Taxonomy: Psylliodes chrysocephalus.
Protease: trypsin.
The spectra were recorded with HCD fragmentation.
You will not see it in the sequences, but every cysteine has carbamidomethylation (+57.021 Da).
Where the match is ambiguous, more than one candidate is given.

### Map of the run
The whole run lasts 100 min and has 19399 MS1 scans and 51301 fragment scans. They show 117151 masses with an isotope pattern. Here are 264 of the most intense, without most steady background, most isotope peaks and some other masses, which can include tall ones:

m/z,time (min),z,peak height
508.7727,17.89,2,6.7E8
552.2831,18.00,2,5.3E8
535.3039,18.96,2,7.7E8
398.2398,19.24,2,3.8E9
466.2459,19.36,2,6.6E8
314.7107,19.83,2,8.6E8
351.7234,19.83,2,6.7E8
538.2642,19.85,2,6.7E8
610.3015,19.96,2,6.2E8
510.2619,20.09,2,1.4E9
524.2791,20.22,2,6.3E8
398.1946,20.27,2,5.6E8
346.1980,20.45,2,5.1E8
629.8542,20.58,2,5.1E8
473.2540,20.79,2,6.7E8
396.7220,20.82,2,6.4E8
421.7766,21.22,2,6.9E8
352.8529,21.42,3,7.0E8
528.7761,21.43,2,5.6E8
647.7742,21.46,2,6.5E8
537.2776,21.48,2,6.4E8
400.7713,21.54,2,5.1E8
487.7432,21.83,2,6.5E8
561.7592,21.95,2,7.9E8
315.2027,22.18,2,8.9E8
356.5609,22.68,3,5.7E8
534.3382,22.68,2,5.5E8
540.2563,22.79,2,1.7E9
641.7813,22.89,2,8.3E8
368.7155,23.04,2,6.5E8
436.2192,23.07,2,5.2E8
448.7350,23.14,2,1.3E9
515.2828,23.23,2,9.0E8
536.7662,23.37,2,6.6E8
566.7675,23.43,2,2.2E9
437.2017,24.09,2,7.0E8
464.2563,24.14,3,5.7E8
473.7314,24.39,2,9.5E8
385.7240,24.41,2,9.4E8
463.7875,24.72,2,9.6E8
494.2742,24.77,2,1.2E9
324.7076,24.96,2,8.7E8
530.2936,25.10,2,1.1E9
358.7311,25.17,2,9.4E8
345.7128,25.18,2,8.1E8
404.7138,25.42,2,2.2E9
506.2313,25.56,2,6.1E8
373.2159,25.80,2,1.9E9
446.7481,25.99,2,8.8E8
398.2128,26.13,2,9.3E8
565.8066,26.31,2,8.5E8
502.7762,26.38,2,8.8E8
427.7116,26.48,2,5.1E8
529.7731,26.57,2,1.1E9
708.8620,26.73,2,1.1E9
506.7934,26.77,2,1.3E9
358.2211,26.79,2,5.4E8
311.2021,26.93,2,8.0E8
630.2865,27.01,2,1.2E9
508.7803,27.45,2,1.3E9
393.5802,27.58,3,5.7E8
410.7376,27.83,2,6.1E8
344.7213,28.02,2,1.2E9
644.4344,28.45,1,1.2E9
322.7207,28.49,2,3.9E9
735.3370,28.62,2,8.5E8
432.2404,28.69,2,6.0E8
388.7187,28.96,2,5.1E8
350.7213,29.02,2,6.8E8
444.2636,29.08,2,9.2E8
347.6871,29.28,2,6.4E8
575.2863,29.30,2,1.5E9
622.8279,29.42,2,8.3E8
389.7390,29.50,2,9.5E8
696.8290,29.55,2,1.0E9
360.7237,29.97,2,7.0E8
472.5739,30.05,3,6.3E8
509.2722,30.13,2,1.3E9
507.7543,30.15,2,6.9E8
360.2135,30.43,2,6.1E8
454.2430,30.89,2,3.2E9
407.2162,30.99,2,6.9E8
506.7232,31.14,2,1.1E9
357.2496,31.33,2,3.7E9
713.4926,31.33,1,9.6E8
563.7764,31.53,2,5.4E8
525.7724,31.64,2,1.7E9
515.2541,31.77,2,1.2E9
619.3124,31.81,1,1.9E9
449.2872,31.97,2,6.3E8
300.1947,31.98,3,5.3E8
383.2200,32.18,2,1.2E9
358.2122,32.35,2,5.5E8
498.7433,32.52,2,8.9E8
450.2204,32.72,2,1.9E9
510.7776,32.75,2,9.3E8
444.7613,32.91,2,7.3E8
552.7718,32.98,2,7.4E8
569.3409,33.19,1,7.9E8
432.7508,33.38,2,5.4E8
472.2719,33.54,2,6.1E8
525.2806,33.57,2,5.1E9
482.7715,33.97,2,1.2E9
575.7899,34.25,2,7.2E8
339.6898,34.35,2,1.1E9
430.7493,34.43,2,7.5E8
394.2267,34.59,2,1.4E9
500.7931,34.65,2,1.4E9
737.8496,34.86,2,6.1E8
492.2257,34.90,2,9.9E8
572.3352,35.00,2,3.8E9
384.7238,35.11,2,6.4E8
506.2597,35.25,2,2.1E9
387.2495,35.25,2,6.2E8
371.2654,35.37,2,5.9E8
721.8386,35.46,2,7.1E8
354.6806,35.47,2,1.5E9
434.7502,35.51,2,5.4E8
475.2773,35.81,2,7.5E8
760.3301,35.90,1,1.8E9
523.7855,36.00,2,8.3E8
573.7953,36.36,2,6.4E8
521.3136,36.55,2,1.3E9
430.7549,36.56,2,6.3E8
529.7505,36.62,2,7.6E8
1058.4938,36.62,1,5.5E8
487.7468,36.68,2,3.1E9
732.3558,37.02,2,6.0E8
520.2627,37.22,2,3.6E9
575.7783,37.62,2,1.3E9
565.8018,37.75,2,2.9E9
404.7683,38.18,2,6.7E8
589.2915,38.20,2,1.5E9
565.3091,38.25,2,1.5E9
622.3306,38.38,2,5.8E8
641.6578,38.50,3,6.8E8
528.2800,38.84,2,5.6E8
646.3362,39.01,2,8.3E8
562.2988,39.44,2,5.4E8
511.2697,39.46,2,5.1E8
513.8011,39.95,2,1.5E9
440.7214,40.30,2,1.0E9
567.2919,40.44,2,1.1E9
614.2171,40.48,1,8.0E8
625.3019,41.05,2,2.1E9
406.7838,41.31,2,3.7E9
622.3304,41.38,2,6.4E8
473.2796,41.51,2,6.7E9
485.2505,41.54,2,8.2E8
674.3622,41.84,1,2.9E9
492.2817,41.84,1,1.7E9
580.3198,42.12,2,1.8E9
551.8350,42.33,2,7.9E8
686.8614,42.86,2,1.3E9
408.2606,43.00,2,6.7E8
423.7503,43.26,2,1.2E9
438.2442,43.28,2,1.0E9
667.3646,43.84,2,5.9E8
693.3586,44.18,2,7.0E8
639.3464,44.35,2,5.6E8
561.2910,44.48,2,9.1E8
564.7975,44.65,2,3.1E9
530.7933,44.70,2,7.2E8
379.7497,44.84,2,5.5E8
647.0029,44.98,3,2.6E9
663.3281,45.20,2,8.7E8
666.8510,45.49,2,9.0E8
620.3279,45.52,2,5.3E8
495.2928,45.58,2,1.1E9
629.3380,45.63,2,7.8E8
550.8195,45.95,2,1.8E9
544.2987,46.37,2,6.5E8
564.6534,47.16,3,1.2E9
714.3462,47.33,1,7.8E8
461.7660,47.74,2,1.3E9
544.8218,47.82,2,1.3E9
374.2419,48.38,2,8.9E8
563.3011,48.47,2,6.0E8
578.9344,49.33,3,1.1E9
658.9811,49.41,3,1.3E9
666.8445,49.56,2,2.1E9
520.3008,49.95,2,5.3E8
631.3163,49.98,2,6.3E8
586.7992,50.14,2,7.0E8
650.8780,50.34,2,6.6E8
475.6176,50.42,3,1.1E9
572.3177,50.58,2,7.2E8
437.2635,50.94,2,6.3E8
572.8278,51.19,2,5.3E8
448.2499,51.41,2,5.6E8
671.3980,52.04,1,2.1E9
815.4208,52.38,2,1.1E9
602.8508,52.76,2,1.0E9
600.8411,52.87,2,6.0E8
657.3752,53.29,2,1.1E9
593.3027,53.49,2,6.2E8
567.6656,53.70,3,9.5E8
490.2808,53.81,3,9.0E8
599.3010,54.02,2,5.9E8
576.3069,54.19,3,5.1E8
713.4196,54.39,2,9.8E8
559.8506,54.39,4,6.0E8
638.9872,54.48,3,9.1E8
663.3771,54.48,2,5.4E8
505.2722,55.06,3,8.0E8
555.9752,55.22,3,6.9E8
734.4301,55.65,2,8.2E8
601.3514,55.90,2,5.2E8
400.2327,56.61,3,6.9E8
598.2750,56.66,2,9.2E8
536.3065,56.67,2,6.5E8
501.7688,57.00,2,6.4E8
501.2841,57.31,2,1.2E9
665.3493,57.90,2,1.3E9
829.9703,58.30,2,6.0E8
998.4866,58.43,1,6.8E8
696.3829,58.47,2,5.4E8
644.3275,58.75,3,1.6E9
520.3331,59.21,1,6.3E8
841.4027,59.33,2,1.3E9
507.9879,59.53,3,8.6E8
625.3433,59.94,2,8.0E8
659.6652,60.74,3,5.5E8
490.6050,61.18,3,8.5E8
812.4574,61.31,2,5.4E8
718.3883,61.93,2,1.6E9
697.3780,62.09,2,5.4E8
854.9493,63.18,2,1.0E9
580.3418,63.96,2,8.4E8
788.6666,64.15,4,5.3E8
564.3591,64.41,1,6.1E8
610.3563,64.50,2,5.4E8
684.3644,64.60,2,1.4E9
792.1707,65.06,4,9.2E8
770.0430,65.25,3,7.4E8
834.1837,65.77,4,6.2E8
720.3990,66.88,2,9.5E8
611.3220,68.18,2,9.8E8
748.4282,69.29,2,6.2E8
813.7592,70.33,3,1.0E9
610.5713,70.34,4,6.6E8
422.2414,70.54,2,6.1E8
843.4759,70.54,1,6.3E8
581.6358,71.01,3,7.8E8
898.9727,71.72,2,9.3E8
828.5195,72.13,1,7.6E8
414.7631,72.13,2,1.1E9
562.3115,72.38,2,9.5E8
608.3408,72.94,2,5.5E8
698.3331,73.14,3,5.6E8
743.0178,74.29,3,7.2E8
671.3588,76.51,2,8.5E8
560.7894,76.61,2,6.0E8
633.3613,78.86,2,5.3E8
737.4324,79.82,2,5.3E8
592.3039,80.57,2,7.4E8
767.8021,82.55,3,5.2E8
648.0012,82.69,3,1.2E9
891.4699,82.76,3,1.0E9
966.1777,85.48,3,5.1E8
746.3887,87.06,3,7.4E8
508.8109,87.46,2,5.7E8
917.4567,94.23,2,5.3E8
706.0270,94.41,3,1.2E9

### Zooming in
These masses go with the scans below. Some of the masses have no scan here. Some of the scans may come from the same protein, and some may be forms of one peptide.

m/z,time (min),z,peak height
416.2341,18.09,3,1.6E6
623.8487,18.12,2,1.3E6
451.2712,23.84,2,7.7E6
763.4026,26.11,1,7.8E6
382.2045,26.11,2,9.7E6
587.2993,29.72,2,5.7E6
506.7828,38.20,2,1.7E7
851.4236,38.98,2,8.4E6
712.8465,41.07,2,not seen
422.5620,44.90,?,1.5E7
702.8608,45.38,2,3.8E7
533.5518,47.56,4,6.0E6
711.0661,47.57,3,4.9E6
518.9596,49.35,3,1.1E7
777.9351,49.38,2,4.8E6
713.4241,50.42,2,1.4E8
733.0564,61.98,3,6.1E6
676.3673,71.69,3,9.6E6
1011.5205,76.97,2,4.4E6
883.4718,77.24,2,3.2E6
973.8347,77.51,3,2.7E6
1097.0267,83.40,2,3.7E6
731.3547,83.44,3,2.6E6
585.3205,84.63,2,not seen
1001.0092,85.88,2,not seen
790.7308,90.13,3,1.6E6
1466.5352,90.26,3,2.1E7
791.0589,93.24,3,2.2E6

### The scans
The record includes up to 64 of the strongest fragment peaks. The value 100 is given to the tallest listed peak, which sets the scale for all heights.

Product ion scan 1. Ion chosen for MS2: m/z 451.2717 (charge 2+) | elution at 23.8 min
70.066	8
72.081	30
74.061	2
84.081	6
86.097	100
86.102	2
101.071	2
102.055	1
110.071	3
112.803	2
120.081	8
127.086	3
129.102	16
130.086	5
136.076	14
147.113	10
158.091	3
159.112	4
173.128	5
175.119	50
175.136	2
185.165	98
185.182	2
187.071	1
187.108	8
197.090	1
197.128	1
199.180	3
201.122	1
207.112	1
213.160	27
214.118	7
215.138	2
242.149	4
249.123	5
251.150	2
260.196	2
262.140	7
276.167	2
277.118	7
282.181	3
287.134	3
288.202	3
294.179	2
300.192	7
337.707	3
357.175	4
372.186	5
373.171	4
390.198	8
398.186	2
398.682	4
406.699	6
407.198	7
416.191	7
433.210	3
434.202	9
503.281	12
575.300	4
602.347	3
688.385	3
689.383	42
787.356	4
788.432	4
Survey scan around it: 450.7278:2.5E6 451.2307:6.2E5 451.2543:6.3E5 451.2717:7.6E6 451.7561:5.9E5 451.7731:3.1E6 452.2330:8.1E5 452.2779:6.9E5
Match: LVSVIQDK (very strong)
Source protein: Alanine--tRNA ligase (PSYICH_LOCUS14923, A0A9P0DFT0)
Assignments: 86.097 -> immonium L/I, 185.165 -> a2, 689.383 -> y6, 72.081 -> immonium V, 213.160 -> b2, 129.102 -> y1-H2O, 503.281 -> y4, 147.113 -> y1, 390.198 -> y3, 187.108 -> VS internal, 262.140 -> y2, 300.192 -> b3, 84.081 -> immonium K-NH3, 372.186 -> y3-H2O, 130.086 -> y1-NH3, 242.149 -> IQ internal, 373.171 -> y3-NH3, 159.112 -> VS-CO internal, 357.175 -> IQD internal, 602.347 -> y5, 282.181 -> b3-H2O, 101.071 -> immonium Q

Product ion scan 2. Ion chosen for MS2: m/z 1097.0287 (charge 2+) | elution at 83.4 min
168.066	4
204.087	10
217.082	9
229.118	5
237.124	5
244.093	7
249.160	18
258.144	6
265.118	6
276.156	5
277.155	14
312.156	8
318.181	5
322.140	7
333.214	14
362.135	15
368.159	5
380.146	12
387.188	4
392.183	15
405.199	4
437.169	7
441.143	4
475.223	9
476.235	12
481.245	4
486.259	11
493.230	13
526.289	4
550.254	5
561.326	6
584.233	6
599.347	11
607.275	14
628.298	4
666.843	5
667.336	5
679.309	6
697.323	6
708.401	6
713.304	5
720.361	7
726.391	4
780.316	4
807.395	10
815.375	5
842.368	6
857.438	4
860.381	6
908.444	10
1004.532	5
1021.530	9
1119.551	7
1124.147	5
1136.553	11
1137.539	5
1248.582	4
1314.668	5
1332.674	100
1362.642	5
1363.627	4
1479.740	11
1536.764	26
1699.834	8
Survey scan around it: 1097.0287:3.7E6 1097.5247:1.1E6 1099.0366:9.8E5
Match: LYDTYGFPVDLTSLMAEEK selected as M+1 (very strong)
Source protein: Alanine--tRNA ligase (PSYICH_LOCUS14923, A0A9P0DFT0)
Assignments: 1332.674 -> y12, 1536.764 -> y14, 249.160 -> a2, 392.183 -> b3, 362.135 -> YDT-H2O internal, 277.155 -> b2, 607.275 -> y5, 493.230 -> b4, 476.235 -> y4, 380.146 -> YDT internal, 1479.740 -> y13, 1136.553 -> y10, 908.444 -> y8, 807.395 -> y7, 1021.530 -> y9, 475.223 -> b4-H2O, 217.082 -> DT internal, 312.156 -> PVD internal, 1699.834 -> y15, 322.140 -> TYG internal, 437.169 -> DTYG internal, 720.361 -> y6, 860.381 -> b7, 842.368 -> b7-H2O, 265.118 -> TY internal, 258.144 -> y2-H2O, 368.159 -> YGF internal, 229.118 -> DL internal, 276.156 -> y2, 666.843 -> y12²⁺, 237.124 -> TY-CO internal, 1314.668 -> y12-H2O, 526.289 -> PVDLT internal, 387.188 -> y3-H2O, 405.199 -> y3

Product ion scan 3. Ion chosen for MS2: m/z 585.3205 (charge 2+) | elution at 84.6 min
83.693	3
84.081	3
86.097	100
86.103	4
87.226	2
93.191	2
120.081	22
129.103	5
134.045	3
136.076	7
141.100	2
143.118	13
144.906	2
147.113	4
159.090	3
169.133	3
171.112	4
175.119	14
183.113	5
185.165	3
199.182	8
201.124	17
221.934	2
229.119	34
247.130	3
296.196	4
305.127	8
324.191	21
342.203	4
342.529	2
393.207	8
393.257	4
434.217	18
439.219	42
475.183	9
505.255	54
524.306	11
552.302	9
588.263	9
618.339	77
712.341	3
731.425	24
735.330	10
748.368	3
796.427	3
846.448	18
Match: [Gln->pyro-Glu]-QVLDILACVR (very strong)
Source protein: Deoxyribonuclease TATDN1 (PSYICH_LOCUS12884, A0A9P0GG41)
Assignments: 86.097 -> immonium L/I, 618.339 -> y5, 505.255 -> y4, 439.219 -> b4, 229.119 -> LD internal, 731.425 -> y6, 324.191 -> b3, 846.448 -> y7, 434.217 -> y3, 201.124 -> LD-CO internal, 175.119 -> y1, 524.306 -> a5, 552.302 -> b5, 183.113 -> a2, 296.196 -> a3, 342.203 -> LDI internal

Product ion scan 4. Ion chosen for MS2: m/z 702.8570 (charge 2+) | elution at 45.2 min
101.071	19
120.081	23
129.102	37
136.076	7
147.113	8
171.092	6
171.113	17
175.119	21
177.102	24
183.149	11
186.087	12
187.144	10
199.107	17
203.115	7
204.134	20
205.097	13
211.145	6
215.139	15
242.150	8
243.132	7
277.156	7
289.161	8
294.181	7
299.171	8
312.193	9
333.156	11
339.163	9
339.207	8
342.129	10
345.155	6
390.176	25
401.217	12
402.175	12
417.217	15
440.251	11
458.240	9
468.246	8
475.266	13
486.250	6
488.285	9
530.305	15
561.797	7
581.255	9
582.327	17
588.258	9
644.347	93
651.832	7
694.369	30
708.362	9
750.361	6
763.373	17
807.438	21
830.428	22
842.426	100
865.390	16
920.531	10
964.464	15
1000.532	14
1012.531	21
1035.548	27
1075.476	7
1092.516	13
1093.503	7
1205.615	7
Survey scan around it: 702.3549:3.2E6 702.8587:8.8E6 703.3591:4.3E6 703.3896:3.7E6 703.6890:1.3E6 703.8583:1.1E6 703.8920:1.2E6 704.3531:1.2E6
Match: TPIQVDMMANVGK selected as M+1 (very strong)
Source protein: Serpin domain-containing protein (PSYICH_LOCUS14389, A0A9P0D9C2)
Assignments: 129.102 -> y1-H2O, 204.134 -> y2, 101.071 -> immonium Q, 199.107 -> b2, 171.113 -> a2, 865.390 -> y8, 964.464 -> y9, 1092.516 -> y10, 440.251 -> b4, 488.285 -> y5, 312.193 -> b3, 147.113 -> y1, 294.181 -> b3-H2O, 651.832 -> y12²⁺, 1205.615 -> y11, 750.361 -> y7

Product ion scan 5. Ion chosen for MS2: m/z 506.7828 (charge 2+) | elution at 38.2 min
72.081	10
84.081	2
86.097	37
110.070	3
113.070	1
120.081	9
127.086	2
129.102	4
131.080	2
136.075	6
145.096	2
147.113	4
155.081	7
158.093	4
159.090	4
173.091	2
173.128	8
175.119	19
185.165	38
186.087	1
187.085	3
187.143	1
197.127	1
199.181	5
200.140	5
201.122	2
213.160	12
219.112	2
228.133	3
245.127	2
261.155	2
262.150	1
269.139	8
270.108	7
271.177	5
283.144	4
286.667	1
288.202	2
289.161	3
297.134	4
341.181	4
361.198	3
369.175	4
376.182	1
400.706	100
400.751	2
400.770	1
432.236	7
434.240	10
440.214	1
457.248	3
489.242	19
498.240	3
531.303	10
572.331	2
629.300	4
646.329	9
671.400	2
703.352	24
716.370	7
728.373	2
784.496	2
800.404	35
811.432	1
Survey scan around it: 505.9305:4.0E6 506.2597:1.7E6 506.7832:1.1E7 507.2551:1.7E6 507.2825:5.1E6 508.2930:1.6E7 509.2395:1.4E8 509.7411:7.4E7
Match: VLPGDVAWR (very strong)
Source protein: Alanine--tRNA ligase (PSYICH_LOCUS14923, A0A9P0DFT0)
Assignments: 400.706 -> y7²⁺, 185.165 -> a2, 86.097 -> immonium L/I, 800.404 -> y7, 703.352 -> y6, 175.119 -> y1, 213.160 -> b2, 531.303 -> y4, 72.081 -> immonium V, 646.329 -> y5, 432.236 -> y3, 270.108 -> PGD internal, 155.081 -> PG internal, 159.090 -> immonium W, 629.300 -> y5-NH3, 158.093 -> y1-NH3, 369.175 -> PGDV internal, 457.248 -> y8²⁺, 361.198 -> y2, 127.086 -> PG-CO internal, 440.214 -> PGDVA internal

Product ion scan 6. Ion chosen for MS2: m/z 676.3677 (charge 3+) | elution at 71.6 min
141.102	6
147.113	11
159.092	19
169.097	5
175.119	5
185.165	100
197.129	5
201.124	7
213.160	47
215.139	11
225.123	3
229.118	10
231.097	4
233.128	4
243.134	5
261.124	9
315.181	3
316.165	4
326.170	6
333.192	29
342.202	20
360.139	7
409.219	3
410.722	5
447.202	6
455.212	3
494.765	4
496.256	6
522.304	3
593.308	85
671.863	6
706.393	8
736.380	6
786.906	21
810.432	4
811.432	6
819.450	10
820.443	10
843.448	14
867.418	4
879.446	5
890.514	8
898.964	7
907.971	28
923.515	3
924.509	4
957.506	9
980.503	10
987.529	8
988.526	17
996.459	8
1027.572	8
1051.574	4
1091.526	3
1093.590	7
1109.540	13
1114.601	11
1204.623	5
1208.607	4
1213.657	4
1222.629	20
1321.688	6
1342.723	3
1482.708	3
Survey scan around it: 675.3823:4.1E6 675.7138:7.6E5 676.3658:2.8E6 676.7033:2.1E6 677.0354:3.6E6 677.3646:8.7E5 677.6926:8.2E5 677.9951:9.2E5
Match: IVELTEEVSHALIPYWK (very strong)
Source protein: Alanine--tRNA ligase (PSYICH_LOCUS14923, A0A9P0DFT0)
Assignments: 185.165 -> a2, 593.308 -> y4, 213.160 -> b2, 333.192 -> y2, 907.971 -> y15²⁺, 786.906 -> y13²⁺, 342.202 -> b3, 159.092 -> immonium W, 843.448 -> y14²⁺, 215.139 -> LT internal, 147.113 -> y1, 1114.601 -> y9, 229.118 -> VE internal, 957.506 -> y16²⁺, 261.124 -> PY internal, 890.514 -> y7, 706.393 -> y5, 1027.572 -> y8, 898.964 -> y15-H2O²⁺, 360.139 -> TEE internal, 201.124 -> VE-CO internal, 447.202 -> PYW internal, 1321.688 -> b12, 736.380 -> y12²⁺, 671.863 -> y11²⁺, 496.256 -> y3, 197.129 -> LT-H2O internal, 243.134 -> EL internal, 233.128 -> PY-CO internal, 231.097 -> TE internal, 1208.607 -> b11, 316.165 -> y2-NH3, 225.123 -> EL-H2O internal, 1342.723 -> y11, 315.181 -> y2-H2O, 409.219 -> SHAL internal

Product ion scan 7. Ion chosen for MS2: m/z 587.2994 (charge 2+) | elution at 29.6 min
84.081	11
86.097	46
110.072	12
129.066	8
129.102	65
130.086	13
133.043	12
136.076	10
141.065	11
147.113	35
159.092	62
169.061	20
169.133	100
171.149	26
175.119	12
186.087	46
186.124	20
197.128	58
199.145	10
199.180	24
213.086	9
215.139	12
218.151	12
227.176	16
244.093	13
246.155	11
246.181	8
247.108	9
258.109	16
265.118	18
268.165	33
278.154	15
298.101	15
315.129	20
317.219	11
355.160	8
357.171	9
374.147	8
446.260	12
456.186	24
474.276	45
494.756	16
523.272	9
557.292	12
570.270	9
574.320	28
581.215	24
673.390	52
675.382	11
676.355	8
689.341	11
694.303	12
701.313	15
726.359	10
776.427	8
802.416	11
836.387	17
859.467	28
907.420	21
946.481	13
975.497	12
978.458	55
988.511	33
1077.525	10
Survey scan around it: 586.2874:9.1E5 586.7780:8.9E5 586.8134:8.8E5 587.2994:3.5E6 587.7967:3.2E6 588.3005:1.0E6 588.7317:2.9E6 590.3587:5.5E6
Match: ANEWVQEVAK (very strong)
Source protein: Alanine--tRNA ligase (PSYICH_LOCUS14923, A0A9P0DFT0)
Assignments: 129.102 -> y1-H2O, 159.092 -> immonium W, 673.390 -> y6, 186.087 -> b2, 147.113 -> y1, 988.511 -> y8, 859.467 -> y7, 574.320 -> y5, 315.129 -> b3, 169.061 -> b2-NH3, 494.756 -> y8²⁺, 298.101 -> b3-NH3, 130.086 -> y1-NH3, 446.260 -> y4, 218.151 -> y2, 557.292 -> y5-NH3, 84.081 -> immonium K-NH3, 317.219 -> y3

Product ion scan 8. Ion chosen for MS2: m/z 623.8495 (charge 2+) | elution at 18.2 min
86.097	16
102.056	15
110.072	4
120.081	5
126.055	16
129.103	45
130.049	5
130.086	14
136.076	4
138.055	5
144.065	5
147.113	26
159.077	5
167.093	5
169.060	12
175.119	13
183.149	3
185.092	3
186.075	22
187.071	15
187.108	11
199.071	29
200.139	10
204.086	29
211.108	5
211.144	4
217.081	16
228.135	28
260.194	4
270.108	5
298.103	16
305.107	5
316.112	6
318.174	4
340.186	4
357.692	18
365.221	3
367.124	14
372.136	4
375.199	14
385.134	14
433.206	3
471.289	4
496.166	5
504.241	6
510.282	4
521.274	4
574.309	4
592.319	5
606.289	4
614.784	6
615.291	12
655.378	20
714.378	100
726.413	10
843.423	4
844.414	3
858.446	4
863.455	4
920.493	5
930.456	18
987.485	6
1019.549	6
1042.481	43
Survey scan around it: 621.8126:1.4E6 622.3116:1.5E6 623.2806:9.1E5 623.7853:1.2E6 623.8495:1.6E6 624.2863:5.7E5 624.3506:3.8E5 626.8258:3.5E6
Match: VQVGHAPSPNLK (very strong)
Source protein: Microtubule-associated protein (PSYICH_LOCUS12266, A0A9P0GIK6)
Assignments: 129.103 -> y1-H2O, 228.135 -> b2, 147.113 -> y1, 655.378 -> y6, 86.097 -> immonium L/I, 130.086 -> y1-NH3, 726.413 -> y7, 200.139 -> a2, 987.485 -> b10, 1019.549 -> y10, 920.493 -> y9, 592.319 -> b6, 211.108 -> b2-NH3, 110.072 -> immonium H, 510.282 -> y10²⁺, 471.289 -> y4, 260.194 -> y2, 863.455 -> y8, 574.309 -> y11²⁺, 521.274 -> b5

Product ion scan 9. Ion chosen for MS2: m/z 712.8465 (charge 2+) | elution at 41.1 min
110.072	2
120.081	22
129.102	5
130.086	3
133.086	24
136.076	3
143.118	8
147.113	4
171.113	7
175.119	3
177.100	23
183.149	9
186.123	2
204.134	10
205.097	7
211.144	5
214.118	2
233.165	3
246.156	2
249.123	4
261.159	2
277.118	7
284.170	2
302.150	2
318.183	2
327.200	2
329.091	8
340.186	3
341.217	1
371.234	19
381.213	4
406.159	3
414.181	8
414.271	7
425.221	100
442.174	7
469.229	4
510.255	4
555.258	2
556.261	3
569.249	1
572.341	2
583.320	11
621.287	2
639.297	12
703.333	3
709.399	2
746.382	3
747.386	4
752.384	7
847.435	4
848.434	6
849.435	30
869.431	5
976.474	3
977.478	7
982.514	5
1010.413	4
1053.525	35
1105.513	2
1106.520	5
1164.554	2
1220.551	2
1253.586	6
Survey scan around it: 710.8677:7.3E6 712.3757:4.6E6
Match: AVFEETYPDPVR selected as M+2 (strong)
Source protein: Alanine--tRNA ligase (PSYICH_LOCUS14923, A0A9P0DFT0)
Assignments: 849.435 -> y7 iso2, 120.081 -> immonium F, 583.320 -> y5, 143.118 -> a2, 977.478 -> y8 iso1, 171.113 -> b2, 848.434 -> y7 iso1, 1106.520 -> y9 iso1, 847.435 -> y7, 747.386 -> y6 iso1, 746.382 -> y6, 703.333 -> precursor-NH3²⁺, 136.076 -> immonium Y, 175.119 -> y1, 976.474 -> y8, 318.183 -> b3, 1105.513 -> y9

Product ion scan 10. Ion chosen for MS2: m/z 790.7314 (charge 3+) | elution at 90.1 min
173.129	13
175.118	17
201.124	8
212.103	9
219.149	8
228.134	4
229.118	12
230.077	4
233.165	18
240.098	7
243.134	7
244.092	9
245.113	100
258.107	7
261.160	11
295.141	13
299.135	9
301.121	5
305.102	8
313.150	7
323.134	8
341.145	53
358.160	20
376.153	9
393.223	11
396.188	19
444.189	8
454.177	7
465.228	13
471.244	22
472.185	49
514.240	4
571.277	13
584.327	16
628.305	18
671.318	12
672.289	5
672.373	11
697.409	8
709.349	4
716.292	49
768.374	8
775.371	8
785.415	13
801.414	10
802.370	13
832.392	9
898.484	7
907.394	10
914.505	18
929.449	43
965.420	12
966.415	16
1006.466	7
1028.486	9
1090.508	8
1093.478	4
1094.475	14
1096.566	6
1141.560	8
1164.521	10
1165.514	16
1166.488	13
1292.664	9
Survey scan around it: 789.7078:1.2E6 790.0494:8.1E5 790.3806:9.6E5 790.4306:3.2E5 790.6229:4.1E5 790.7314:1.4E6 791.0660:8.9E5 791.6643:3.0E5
Match: LDEILLNGNNITMLVPGGEMPE selected as M+1 (strong)
Source protein: U6 snRNA-associated Sm-like protein LSm5 (LSM5, A0A9P0CGU1)
Assignments: 245.113 -> y2, 341.145 -> PGGE internal, 716.292 -> y7, 472.185 -> PGGEM internal, 471.244 -> b4, 358.160 -> b3, 584.327 -> b5, 229.118 -> b2, 376.153 -> y3, 212.103 -> PGG internal, 244.092 -> GGE internal, 201.124 -> a2, 697.409 -> b6, 1096.566 -> b10

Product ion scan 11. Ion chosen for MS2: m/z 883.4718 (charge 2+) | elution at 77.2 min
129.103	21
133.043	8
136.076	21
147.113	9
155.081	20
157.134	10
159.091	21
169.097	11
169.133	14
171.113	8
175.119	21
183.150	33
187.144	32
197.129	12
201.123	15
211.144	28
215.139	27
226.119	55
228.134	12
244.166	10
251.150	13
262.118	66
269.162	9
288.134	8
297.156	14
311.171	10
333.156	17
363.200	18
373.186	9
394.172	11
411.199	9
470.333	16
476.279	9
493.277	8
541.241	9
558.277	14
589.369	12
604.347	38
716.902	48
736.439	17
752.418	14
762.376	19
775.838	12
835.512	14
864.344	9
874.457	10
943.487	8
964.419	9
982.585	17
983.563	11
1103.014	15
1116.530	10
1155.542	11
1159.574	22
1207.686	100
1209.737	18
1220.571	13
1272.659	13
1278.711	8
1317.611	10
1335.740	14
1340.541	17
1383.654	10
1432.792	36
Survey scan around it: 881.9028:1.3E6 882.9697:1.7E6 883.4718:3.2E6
Match: FNAPGAPQFVFLLSTR selected as M+1 (strong)
Source protein: Chromodomain-helicase-DNA-binding protein Mi-2 homolog (PSYICH_LOCUS12268, A0A9P0D6I8)
Assignments: 1207.686 -> y10, 262.118 -> b2, 226.119 -> PQ internal, 716.902 -> y13²⁺, 604.347 -> y10²⁺, 1432.792 -> y13, 1159.574 -> b11-NH3, 175.119 -> y1, 155.081 -> PG internal, 363.200 -> y3, 736.439 -> y6, 333.156 -> b3, 982.585 -> y8, 201.123 -> LS internal, 1335.740 -> y12, 297.156 -> APQ internal, 835.512 -> y7, 558.277 -> b6, 752.418 -> y14²⁺, 1272.659 -> b12-NH3, 589.369 -> y5, 169.097 -> AP internal, 874.457 -> precursor-NH3²⁺, 476.279 -> y4, 373.186 -> PQF internal, 541.241 -> b6-NH3, 1278.711 -> y11

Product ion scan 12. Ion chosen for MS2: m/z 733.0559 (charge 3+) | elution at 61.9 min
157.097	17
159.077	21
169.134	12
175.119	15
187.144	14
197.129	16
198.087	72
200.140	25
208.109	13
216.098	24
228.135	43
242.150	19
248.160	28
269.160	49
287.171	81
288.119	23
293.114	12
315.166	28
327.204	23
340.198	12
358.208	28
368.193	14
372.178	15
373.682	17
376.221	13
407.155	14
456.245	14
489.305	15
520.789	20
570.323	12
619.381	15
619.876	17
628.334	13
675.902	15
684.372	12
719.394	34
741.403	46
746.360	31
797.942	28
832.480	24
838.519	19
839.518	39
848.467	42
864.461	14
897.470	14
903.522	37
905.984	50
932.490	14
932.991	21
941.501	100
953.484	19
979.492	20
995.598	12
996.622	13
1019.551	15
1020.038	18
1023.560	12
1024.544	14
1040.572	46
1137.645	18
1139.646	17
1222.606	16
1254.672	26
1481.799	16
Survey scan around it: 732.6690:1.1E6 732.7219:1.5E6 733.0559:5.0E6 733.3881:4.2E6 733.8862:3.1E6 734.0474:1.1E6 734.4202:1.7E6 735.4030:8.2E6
Match: GTGVADTINLDVHAITELQTK selected as M+1 (very strong)
Source protein: Alanine--tRNA ligase (PSYICH_LOCUS14923, A0A9P0DFT0)
Assignments: 941.501 -> y17²⁺, 287.171 -> a4, 198.087 -> b3-H2O, 905.984 -> y16²⁺, 741.403 -> y13²⁺, 1040.572 -> y9, 228.135 -> IN internal, 848.467 -> y15²⁺, 903.522 -> y8, 719.394 -> y6, 797.942 -> y14²⁺, 358.208 -> y3-H2O, 248.160 -> y2, 315.166 -> b4, 1254.672 -> y11, 200.140 -> IN-CO internal, 832.480 -> y7, 216.098 -> b3, 288.119 -> ADT internal, 159.077 -> b2, 932.991 -> y17-NH3²⁺, 520.789 -> y9²⁺, 242.150 -> LQ internal, 157.097 -> GV internal, 1139.646 -> y10, 1481.799 -> y13, 1019.551 -> y19²⁺, 489.305 -> y4, 368.193 -> b5-H2O, 456.245 -> INLD internal, 932.490 -> y17-H2O²⁺, 897.470 -> y16-NH3²⁺, 376.221 -> y3, 1023.560 -> y9-NH3, 570.323 -> y10²⁺, 684.372 -> y12²⁺

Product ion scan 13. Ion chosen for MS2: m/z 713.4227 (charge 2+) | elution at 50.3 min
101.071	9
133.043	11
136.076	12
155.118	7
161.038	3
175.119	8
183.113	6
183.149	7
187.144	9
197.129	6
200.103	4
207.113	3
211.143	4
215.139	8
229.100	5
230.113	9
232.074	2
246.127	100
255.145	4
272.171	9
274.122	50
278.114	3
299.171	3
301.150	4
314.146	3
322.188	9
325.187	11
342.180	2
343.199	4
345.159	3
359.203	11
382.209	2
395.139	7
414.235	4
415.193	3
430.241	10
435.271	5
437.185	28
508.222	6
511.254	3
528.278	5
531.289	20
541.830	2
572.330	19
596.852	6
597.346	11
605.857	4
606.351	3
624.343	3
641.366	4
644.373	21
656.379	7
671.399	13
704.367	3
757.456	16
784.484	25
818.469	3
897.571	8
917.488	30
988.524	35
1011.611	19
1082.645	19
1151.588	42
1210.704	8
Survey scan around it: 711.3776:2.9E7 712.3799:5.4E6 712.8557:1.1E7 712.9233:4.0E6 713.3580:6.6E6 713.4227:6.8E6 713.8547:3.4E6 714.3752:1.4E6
Match: unidentified

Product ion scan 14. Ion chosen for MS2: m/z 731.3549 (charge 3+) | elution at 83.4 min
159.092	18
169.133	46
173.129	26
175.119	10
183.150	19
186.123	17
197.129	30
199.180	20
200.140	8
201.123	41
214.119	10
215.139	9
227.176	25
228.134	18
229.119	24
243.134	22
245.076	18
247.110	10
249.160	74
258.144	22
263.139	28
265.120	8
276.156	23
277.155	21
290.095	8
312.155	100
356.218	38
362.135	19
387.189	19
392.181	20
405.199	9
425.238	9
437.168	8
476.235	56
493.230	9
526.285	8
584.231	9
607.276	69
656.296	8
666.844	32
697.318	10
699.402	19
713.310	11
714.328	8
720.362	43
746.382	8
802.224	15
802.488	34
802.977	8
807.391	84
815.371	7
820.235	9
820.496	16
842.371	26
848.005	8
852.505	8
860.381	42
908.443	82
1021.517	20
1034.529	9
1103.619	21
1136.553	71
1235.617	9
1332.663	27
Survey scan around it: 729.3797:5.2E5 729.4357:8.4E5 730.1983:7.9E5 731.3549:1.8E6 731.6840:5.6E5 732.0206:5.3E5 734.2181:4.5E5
Match: LYDTYGFPVDLTSLMAEEK (very strong)
Source protein: Alanine--tRNA ligase (PSYICH_LOCUS14923, A0A9P0DFT0)
Assignments: 312.155 -> PVD internal, 807.391 -> y7, 908.443 -> y8, 249.160 -> a2, 1136.553 -> y10, 607.276 -> y5, 476.235 -> y4, 169.133 -> PV-CO internal, 720.362 -> y6, 860.381 -> b7, 201.123 -> SL internal, 666.844 -> y12²⁺, 197.129 -> PV internal, 1332.663 -> y12, 173.129 -> SL-CO internal, 842.371 -> b7-H2O, 229.119 -> DL internal, 276.156 -> y2, 258.144 -> y2-H2O, 277.155 -> b2, 392.181 -> b3, 1021.517 -> y9, 387.189 -> y3-H2O, 713.310 -> b6, 247.110 -> TY-H2O internal, 405.199 -> y3, 215.139 -> LT internal, 493.230 -> b4, 425.238 -> PVDL internal, 1235.617 -> y11, 526.285 -> PVDLT internal, 656.296 -> b5, 437.168 -> DTYG internal, 265.120 -> TY internal

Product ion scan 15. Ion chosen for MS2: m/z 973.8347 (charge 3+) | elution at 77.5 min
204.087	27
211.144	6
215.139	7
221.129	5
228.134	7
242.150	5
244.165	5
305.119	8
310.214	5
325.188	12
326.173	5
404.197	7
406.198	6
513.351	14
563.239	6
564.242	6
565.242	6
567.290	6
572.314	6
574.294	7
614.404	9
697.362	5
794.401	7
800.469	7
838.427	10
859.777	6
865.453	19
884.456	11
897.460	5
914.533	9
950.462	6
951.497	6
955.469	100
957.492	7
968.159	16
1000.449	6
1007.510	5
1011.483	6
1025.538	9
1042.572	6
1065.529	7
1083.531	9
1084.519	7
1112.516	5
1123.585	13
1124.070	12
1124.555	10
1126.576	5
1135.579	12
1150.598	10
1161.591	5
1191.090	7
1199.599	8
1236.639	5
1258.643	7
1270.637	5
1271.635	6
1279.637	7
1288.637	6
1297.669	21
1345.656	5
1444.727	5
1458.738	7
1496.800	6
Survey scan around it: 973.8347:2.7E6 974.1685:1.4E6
Match: TFQELTSVLGFATGLQIENQSENVHR selected as M+1 (weak)
Source protein: Serpin domain-containing protein (PSYICH_LOCUS14389, A0A9P0D9C2), if the peptide is right
Assignments: 1150.598 -> y21²⁺, 950.462 -> y17²⁺, 1271.635 -> y23²⁺, 1112.516 -> y9, 221.129 -> a2

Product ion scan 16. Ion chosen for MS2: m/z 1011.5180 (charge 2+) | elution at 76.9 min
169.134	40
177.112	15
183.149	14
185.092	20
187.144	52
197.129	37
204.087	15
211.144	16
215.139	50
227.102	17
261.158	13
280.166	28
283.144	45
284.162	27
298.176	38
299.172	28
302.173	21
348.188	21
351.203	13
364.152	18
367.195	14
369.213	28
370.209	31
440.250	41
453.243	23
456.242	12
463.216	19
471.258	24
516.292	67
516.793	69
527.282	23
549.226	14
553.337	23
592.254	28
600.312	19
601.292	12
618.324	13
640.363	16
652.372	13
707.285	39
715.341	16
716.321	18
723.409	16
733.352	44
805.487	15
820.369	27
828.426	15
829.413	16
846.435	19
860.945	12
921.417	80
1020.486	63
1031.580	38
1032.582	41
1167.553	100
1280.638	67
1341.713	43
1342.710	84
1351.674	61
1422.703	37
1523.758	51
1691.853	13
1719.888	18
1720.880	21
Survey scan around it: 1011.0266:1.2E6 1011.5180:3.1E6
Match: TLSPVTAALFVTIDEDSNK selected as M+1 (strong)
Source protein: Alanine--tRNA ligase (PSYICH_LOCUS14923, A0A9P0DFT0)
Assignments: 1167.553 -> y10, 921.417 -> y8, 1280.638 -> y11, 1020.486 -> y9, 1351.674 -> y12, 187.144 -> a2, 1523.758 -> y14, 215.139 -> b2, 440.250 -> PVTAA internal, 707.285 -> y6, 298.176 -> LSP internal, 1422.703 -> y13, 197.129 -> b2-H2O, 280.166 -> LSP-H2O internal, 369.213 -> PVTA internal, 592.254 -> y5, 284.162 -> b3-H2O, 820.369 -> y7, 553.337 -> PVTAAL internal, 1720.880 -> y16 iso1, 302.173 -> b3, 348.188 -> y3, 185.092 -> SP internal, 463.216 -> y4, 1719.888 -> y16, 723.409 -> b8-H2O, 261.158 -> y2, 652.372 -> b7-H2O

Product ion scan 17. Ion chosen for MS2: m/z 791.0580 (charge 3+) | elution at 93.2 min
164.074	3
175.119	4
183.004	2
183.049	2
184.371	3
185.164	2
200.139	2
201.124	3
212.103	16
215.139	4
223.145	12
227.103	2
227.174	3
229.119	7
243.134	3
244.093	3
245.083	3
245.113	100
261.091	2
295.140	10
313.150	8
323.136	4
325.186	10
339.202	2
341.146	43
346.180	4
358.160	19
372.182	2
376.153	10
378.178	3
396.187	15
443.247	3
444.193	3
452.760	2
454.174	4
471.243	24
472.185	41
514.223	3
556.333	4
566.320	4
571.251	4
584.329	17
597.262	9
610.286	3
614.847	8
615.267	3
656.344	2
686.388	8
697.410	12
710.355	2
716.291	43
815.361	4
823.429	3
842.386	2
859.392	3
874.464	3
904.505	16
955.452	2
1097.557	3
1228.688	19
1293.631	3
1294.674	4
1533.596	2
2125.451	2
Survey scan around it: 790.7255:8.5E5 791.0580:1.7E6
Match: LDEILLN[Deamidated]GNNITMLVPGGEMPE selected as M+1 (weak) or LDEILLNGNN[Deamidated]ITMLVPGGEMPE selected as M+1 (very weak) or LDEILLNGN[Deamidated]NITMLVPGGEMPE selected as M+1 (very weak)
Source protein: U6 snRNA-associated Sm-like protein LSm5 (LSM5, A0A9P0CGU1)
Assignments for the leading candidate: 245.113 -> y2, 341.146 -> PGGE internal, 716.291 -> y7, 472.185 -> PGGEM internal, 471.243 -> b4, 358.160 -> b3, 584.329 -> b5, 212.103 -> PGG internal, 697.410 -> b6, 376.153 -> y3, 229.119 -> b2, 215.139 -> IT internal, 566.320 -> b5-H2O, 815.361 -> y8, 346.180 -> ITM internal, 556.333 -> a5, 443.247 -> a4, 243.134 -> EI internal, 1097.557 -> b10, 201.124 -> a2, 244.093 -> GGE internal, 227.174 -> IL internal, 227.103 -> y2-H2O, 261.091 -> EM internal

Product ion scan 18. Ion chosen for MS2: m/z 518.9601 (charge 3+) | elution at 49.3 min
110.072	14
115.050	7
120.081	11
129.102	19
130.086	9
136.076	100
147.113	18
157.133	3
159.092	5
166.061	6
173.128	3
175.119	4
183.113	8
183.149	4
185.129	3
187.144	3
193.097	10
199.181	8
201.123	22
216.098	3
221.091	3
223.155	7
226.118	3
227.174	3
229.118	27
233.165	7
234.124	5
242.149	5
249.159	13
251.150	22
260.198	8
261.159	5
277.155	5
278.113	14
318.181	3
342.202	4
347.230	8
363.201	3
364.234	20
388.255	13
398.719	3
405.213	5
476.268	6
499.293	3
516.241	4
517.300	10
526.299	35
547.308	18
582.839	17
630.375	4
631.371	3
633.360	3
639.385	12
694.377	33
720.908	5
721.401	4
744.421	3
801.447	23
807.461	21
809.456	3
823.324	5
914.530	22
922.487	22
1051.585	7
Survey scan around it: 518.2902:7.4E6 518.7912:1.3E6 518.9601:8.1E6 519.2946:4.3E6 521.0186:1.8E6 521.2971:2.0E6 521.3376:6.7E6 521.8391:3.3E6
Match: GGYIIHIGNLEGALK (very strong)
Source protein: Alanine--tRNA ligase (PSYICH_LOCUS14923, A0A9P0DFT0)
Assignments: 136.076 -> immonium Y, 526.299 -> y10²⁺, 801.447 -> y8, 251.150 -> IH internal, 914.530 -> y9, 364.234 -> IIH internal, 129.102 -> y1-H2O, 147.113 -> y1, 582.839 -> y11²⁺, 278.113 -> b3, 110.072 -> immonium H, 249.159 -> YI-CO internal, 388.255 -> y4, 639.385 -> y12²⁺, 193.097 -> GY-CO internal, 517.300 -> y5, 130.086 -> y1-NH3, 260.198 -> y2, 199.181 -> II-CO internal, 223.155 -> IH-CO internal, 1051.585 -> y10, 115.050 -> b2, 277.155 -> YI internal, 720.908 -> y13²⁺, 242.149 -> GAL internal, 630.375 -> y6, 744.421 -> y7, 227.174 -> II internal, 185.129 -> AL internal, 157.133 -> AL-CO internal, 221.091 -> GY internal, 499.293 -> y5-H2O

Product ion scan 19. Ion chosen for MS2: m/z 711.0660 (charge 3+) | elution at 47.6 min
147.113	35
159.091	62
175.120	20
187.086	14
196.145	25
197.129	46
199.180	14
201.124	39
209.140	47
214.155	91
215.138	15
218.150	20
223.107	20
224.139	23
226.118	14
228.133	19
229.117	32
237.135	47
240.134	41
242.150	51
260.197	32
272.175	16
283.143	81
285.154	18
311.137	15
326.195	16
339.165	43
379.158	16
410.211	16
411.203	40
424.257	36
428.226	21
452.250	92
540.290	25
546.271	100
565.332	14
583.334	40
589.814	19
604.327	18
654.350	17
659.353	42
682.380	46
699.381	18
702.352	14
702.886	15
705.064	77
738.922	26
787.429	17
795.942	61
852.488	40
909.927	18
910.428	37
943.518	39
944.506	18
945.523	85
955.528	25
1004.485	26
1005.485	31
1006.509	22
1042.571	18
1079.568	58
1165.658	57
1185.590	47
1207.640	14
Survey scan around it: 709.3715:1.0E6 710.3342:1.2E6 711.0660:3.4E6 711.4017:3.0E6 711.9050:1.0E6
Match: QIWLNLGVKPSHVLPGNMK (very strong)
Source protein: Alanine--tRNA ligase (PSYICH_LOCUS14923, A0A9P0DFT0)
Assignments: 546.271 -> y5, 214.155 -> a2, 945.523 -> y17²⁺, 705.064 -> precursor-H2O³⁺, 159.091 -> immonium W, 795.942 -> y15²⁺, 1079.568 -> y10, 242.150 -> b2, 209.140 -> HV-CO internal, 237.135 -> HV internal, 682.380 -> y13²⁺, 659.353 -> y6, 411.203 -> b3-NH3, 852.488 -> y16²⁺, 147.113 -> y1, 738.922 -> y14²⁺, 540.290 -> y10²⁺, 224.139 -> b2-H2O, 428.226 -> b3, 228.133 -> LN internal, 604.327 -> y11²⁺, 285.154 -> NLG internal, 787.429 -> y15-NH3²⁺

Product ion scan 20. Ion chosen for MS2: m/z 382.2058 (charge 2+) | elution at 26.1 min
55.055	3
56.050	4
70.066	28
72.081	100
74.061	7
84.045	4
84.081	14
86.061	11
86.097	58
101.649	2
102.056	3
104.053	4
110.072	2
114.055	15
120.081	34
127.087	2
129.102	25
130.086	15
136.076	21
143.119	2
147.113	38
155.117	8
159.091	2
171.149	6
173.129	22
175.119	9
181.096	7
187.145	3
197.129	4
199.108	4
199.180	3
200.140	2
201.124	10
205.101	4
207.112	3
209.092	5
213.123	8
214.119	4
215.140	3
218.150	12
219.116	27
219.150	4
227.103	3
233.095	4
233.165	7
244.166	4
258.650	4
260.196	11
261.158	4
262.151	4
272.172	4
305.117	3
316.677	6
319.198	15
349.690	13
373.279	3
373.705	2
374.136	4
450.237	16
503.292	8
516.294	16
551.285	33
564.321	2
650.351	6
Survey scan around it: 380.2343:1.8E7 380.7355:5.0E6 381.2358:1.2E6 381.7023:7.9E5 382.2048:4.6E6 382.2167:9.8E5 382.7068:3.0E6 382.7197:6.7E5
Match: [Acetyl]-AVTMTAK (very strong)
Source protein: Alanine--tRNA ligase (PSYICH_LOCUS14923, A0A9P0DFT0)
Assignments: 72.081 -> immonium V, 147.113 -> y1, 551.285 -> y5, 129.102 -> y1-H2O, 450.237 -> y4, 130.086 -> y1-NH3, 319.198 -> y3, 114.055 -> b1, 84.081 -> immonium K-NH3, 218.150 -> y2, 86.061 -> a1, 201.124 -> y2-NH3, 213.123 -> b2, 74.061 -> immonium T, 650.351 -> y6, 316.677 -> y6-H2O²⁺, 205.101 -> TM-CO internal, 104.053 -> immonium M, 233.095 -> TM internal, 200.140 -> y2-H2O

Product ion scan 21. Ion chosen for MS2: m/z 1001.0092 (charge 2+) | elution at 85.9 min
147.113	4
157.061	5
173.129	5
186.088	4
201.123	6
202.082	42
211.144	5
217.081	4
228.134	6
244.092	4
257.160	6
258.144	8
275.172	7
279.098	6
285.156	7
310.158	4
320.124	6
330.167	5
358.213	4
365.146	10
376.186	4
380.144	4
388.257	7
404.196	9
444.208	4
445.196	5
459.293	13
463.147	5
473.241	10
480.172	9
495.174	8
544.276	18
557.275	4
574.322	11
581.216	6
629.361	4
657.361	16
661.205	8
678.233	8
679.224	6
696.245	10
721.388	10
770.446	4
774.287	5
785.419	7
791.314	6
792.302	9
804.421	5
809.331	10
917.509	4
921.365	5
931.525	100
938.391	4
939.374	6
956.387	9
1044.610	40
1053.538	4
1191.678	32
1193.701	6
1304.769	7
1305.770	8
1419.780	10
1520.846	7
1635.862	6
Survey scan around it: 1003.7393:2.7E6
Match: SNYDTDLFLPLFDAIQK selected as M+1 (very strong)
Source protein: Alanine--tRNA ligase (PSYICH_LOCUS14923, A0A9P0DFT0)
Assignments: 931.525 -> y8, 202.082 -> b2, 1044.610 -> y9, 1191.678 -> y10, 544.276 -> PLFDA internal, 657.361 -> PLFDAI internal, 459.293 -> y4, 574.322 -> y5, 721.388 -> y6, 473.241 -> PLFD internal, 365.146 -> b3, 809.331 -> b7, 696.245 -> b6, 1419.780 -> y12, 480.172 -> b4, 792.302 -> b7-NH3, 1305.770 -> y11 iso1, 258.144 -> y2-NH3, 678.233 -> b6-H2O, 495.174 -> YDTD internal, 275.172 -> y2, 388.257 -> y3, 1304.769 -> y11, 1520.846 -> y13, 939.374 -> b8-NH3, 279.098 -> YD internal, 679.224 -> b6-NH3, 257.160 -> y2-H2O, 581.216 -> b5, 791.314 -> b7-H2O, 1635.862 -> y14, 330.167 -> TDL internal, 463.147 -> b4-NH3, 445.196 -> DTDL internal, 211.144 -> LP internal, 376.186 -> DLF internal, 147.113 -> y1, 938.391 -> b8-H2O, 380.144 -> YDT internal, 217.081 -> DT internal, 358.213 -> FLP internal

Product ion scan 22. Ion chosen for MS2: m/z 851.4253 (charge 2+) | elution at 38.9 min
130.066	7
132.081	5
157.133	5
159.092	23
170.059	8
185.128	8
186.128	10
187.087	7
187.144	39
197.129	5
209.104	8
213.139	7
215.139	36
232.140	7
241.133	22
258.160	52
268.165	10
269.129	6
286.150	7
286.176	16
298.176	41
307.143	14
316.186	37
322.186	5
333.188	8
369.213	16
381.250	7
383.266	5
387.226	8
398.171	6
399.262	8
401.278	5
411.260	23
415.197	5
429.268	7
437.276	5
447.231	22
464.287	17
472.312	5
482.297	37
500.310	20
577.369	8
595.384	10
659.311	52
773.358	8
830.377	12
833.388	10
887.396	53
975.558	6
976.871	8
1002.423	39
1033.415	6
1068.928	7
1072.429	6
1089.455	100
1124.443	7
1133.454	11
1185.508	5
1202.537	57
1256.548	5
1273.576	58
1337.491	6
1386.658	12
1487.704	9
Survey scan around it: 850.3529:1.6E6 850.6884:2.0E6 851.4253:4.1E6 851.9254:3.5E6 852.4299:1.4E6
Match: TLTIALSDGGNPDNTGR (very strong)
Source protein: Alanine--tRNA ligase (PSYICH_LOCUS14923, A0A9P0DFT0)
Assignments: 1089.455 -> y11, 1273.576 -> y13, 1202.537 -> y12, 887.396 -> y9, 659.311 -> y6, 298.176 -> b3-H2O, 187.144 -> a2, 1002.423 -> y10, 482.297 -> b5-H2O, 316.186 -> b3, 215.139 -> b2, 411.260 -> b4-H2O, 447.231 -> y4, 500.310 -> b5, 286.176 -> TIA internal, 830.377 -> y8, 1386.658 -> y14, 595.384 -> b6-H2O, 268.165 -> TIA-H2O internal, 1487.704 -> y15, 399.262 -> LTIA internal, 185.128 -> IA internal, 333.188 -> y3, 773.358 -> y7, 429.268 -> b4, 232.140 -> y2, 1072.429 -> y11-NH3, 472.312 -> a5, 1185.508 -> y12-NH3, 197.129 -> b2-H2O, 157.133 -> IA-CO internal, 1256.548 -> y13-NH3, 401.278 -> a4

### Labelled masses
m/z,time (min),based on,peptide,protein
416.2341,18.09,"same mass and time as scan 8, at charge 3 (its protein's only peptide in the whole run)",VQVGHAPSPNLK,Microtubule-associated protein (A0A9P0GIK6) (rests on one peptide)
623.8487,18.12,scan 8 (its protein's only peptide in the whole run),VQVGHAPSPNLK,Microtubule-associated protein (A0A9P0GIK6) (rests on one peptide)
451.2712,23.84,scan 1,LVSVIQDK,Alanine--tRNA ligase (A0A9P0DFT0)
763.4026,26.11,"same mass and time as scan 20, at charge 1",[Acetyl]-AVTMTAK,Alanine--tRNA ligase (A0A9P0DFT0)
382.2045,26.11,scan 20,[Acetyl]-AVTMTAK,Alanine--tRNA ligase (A0A9P0DFT0)
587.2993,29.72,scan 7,ANEWVQEVAK,Alanine--tRNA ligase (A0A9P0DFT0)
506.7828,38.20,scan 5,VLPGDVAWR,Alanine--tRNA ligase (A0A9P0DFT0)
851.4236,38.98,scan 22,TLTIALSDGGNPDNTGR,Alanine--tRNA ligase (A0A9P0DFT0)
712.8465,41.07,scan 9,AVFEETYPDPVR selected as M+2,Alanine--tRNA ligase (A0A9P0DFT0)
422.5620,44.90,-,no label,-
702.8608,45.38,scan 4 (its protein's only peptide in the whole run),TPIQVDMMANVGK selected as M+1,Serpin domain-containing protein (A0A9P0D9C2) (rests on one peptide)
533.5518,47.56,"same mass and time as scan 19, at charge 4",QIWLNLGVKPSHVLPGNMK,Alanine--tRNA ligase (A0A9P0DFT0)
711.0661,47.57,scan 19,QIWLNLGVKPSHVLPGNMK,Alanine--tRNA ligase (A0A9P0DFT0)
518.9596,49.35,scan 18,GGYIIHIGNLEGALK,Alanine--tRNA ligase (A0A9P0DFT0)
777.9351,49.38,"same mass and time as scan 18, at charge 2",GGYIIHIGNLEGALK,Alanine--tRNA ligase (A0A9P0DFT0)
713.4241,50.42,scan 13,no label,-
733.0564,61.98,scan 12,GTGVADTINLDVHAITELQTK selected as M+1,Alanine--tRNA ligase (A0A9P0DFT0)
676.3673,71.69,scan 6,IVELTEEVSHALIPYWK,Alanine--tRNA ligase (A0A9P0DFT0)
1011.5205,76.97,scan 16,TLSPVTAALFVTIDEDSNK selected as M+1,Alanine--tRNA ligase (A0A9P0DFT0)
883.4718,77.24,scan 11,FNAPGAPQFVFLLSTR selected as M+1,Chromodomain-helicase-DNA-binding protein Mi-2 homolog (A0A9P0D6I8)
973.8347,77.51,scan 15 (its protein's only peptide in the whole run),TFQELTSVLGFATGLQIENQSENVHR selected as M+1 (uncertain),"Serpin domain-containing protein (A0A9P0D9C2), if the peptide is right (rests on one peptide)"
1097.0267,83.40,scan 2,LYDTYGFPVDLTSLMAEEK selected as M+1,Alanine--tRNA ligase (A0A9P0DFT0)
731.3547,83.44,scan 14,LYDTYGFPVDLTSLMAEEK,Alanine--tRNA ligase (A0A9P0DFT0)
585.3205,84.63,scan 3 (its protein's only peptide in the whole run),[Gln->pyro-Glu]-QVLDILACVR,Deoxyribonuclease TATDN1 (A0A9P0GG41) (rests on one peptide)
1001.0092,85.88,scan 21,SNYDTDLFLPLFDAIQK selected as M+1,Alanine--tRNA ligase (A0A9P0DFT0)
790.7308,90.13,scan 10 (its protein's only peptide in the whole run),LDEILLNGNNITMLVPGGEMPE selected as M+1,LSM5 (rests on one peptide)
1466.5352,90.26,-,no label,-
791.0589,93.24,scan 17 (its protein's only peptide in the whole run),LDEILLN[Deamidated]GNNITMLVPGGEMPE selected as M+1 (uncertain),LSM5 (rests on one peptide)

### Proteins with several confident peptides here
- Scans 1, 2, 5, 6, 7, 9, 12, 14, 16, 18, 19, 20, 21 and 22: 13 peptides of Alanine--tRNA ligase (PSYICH_LOCUS14923, A0A9P0DFT0). These scans cover residues 2-8, 154-172, 247-254, 256-272, 304-320, 406-433, 457-477, 570-584, 685-696, 798-814, 883-901 and 919-928 of its 967 residues.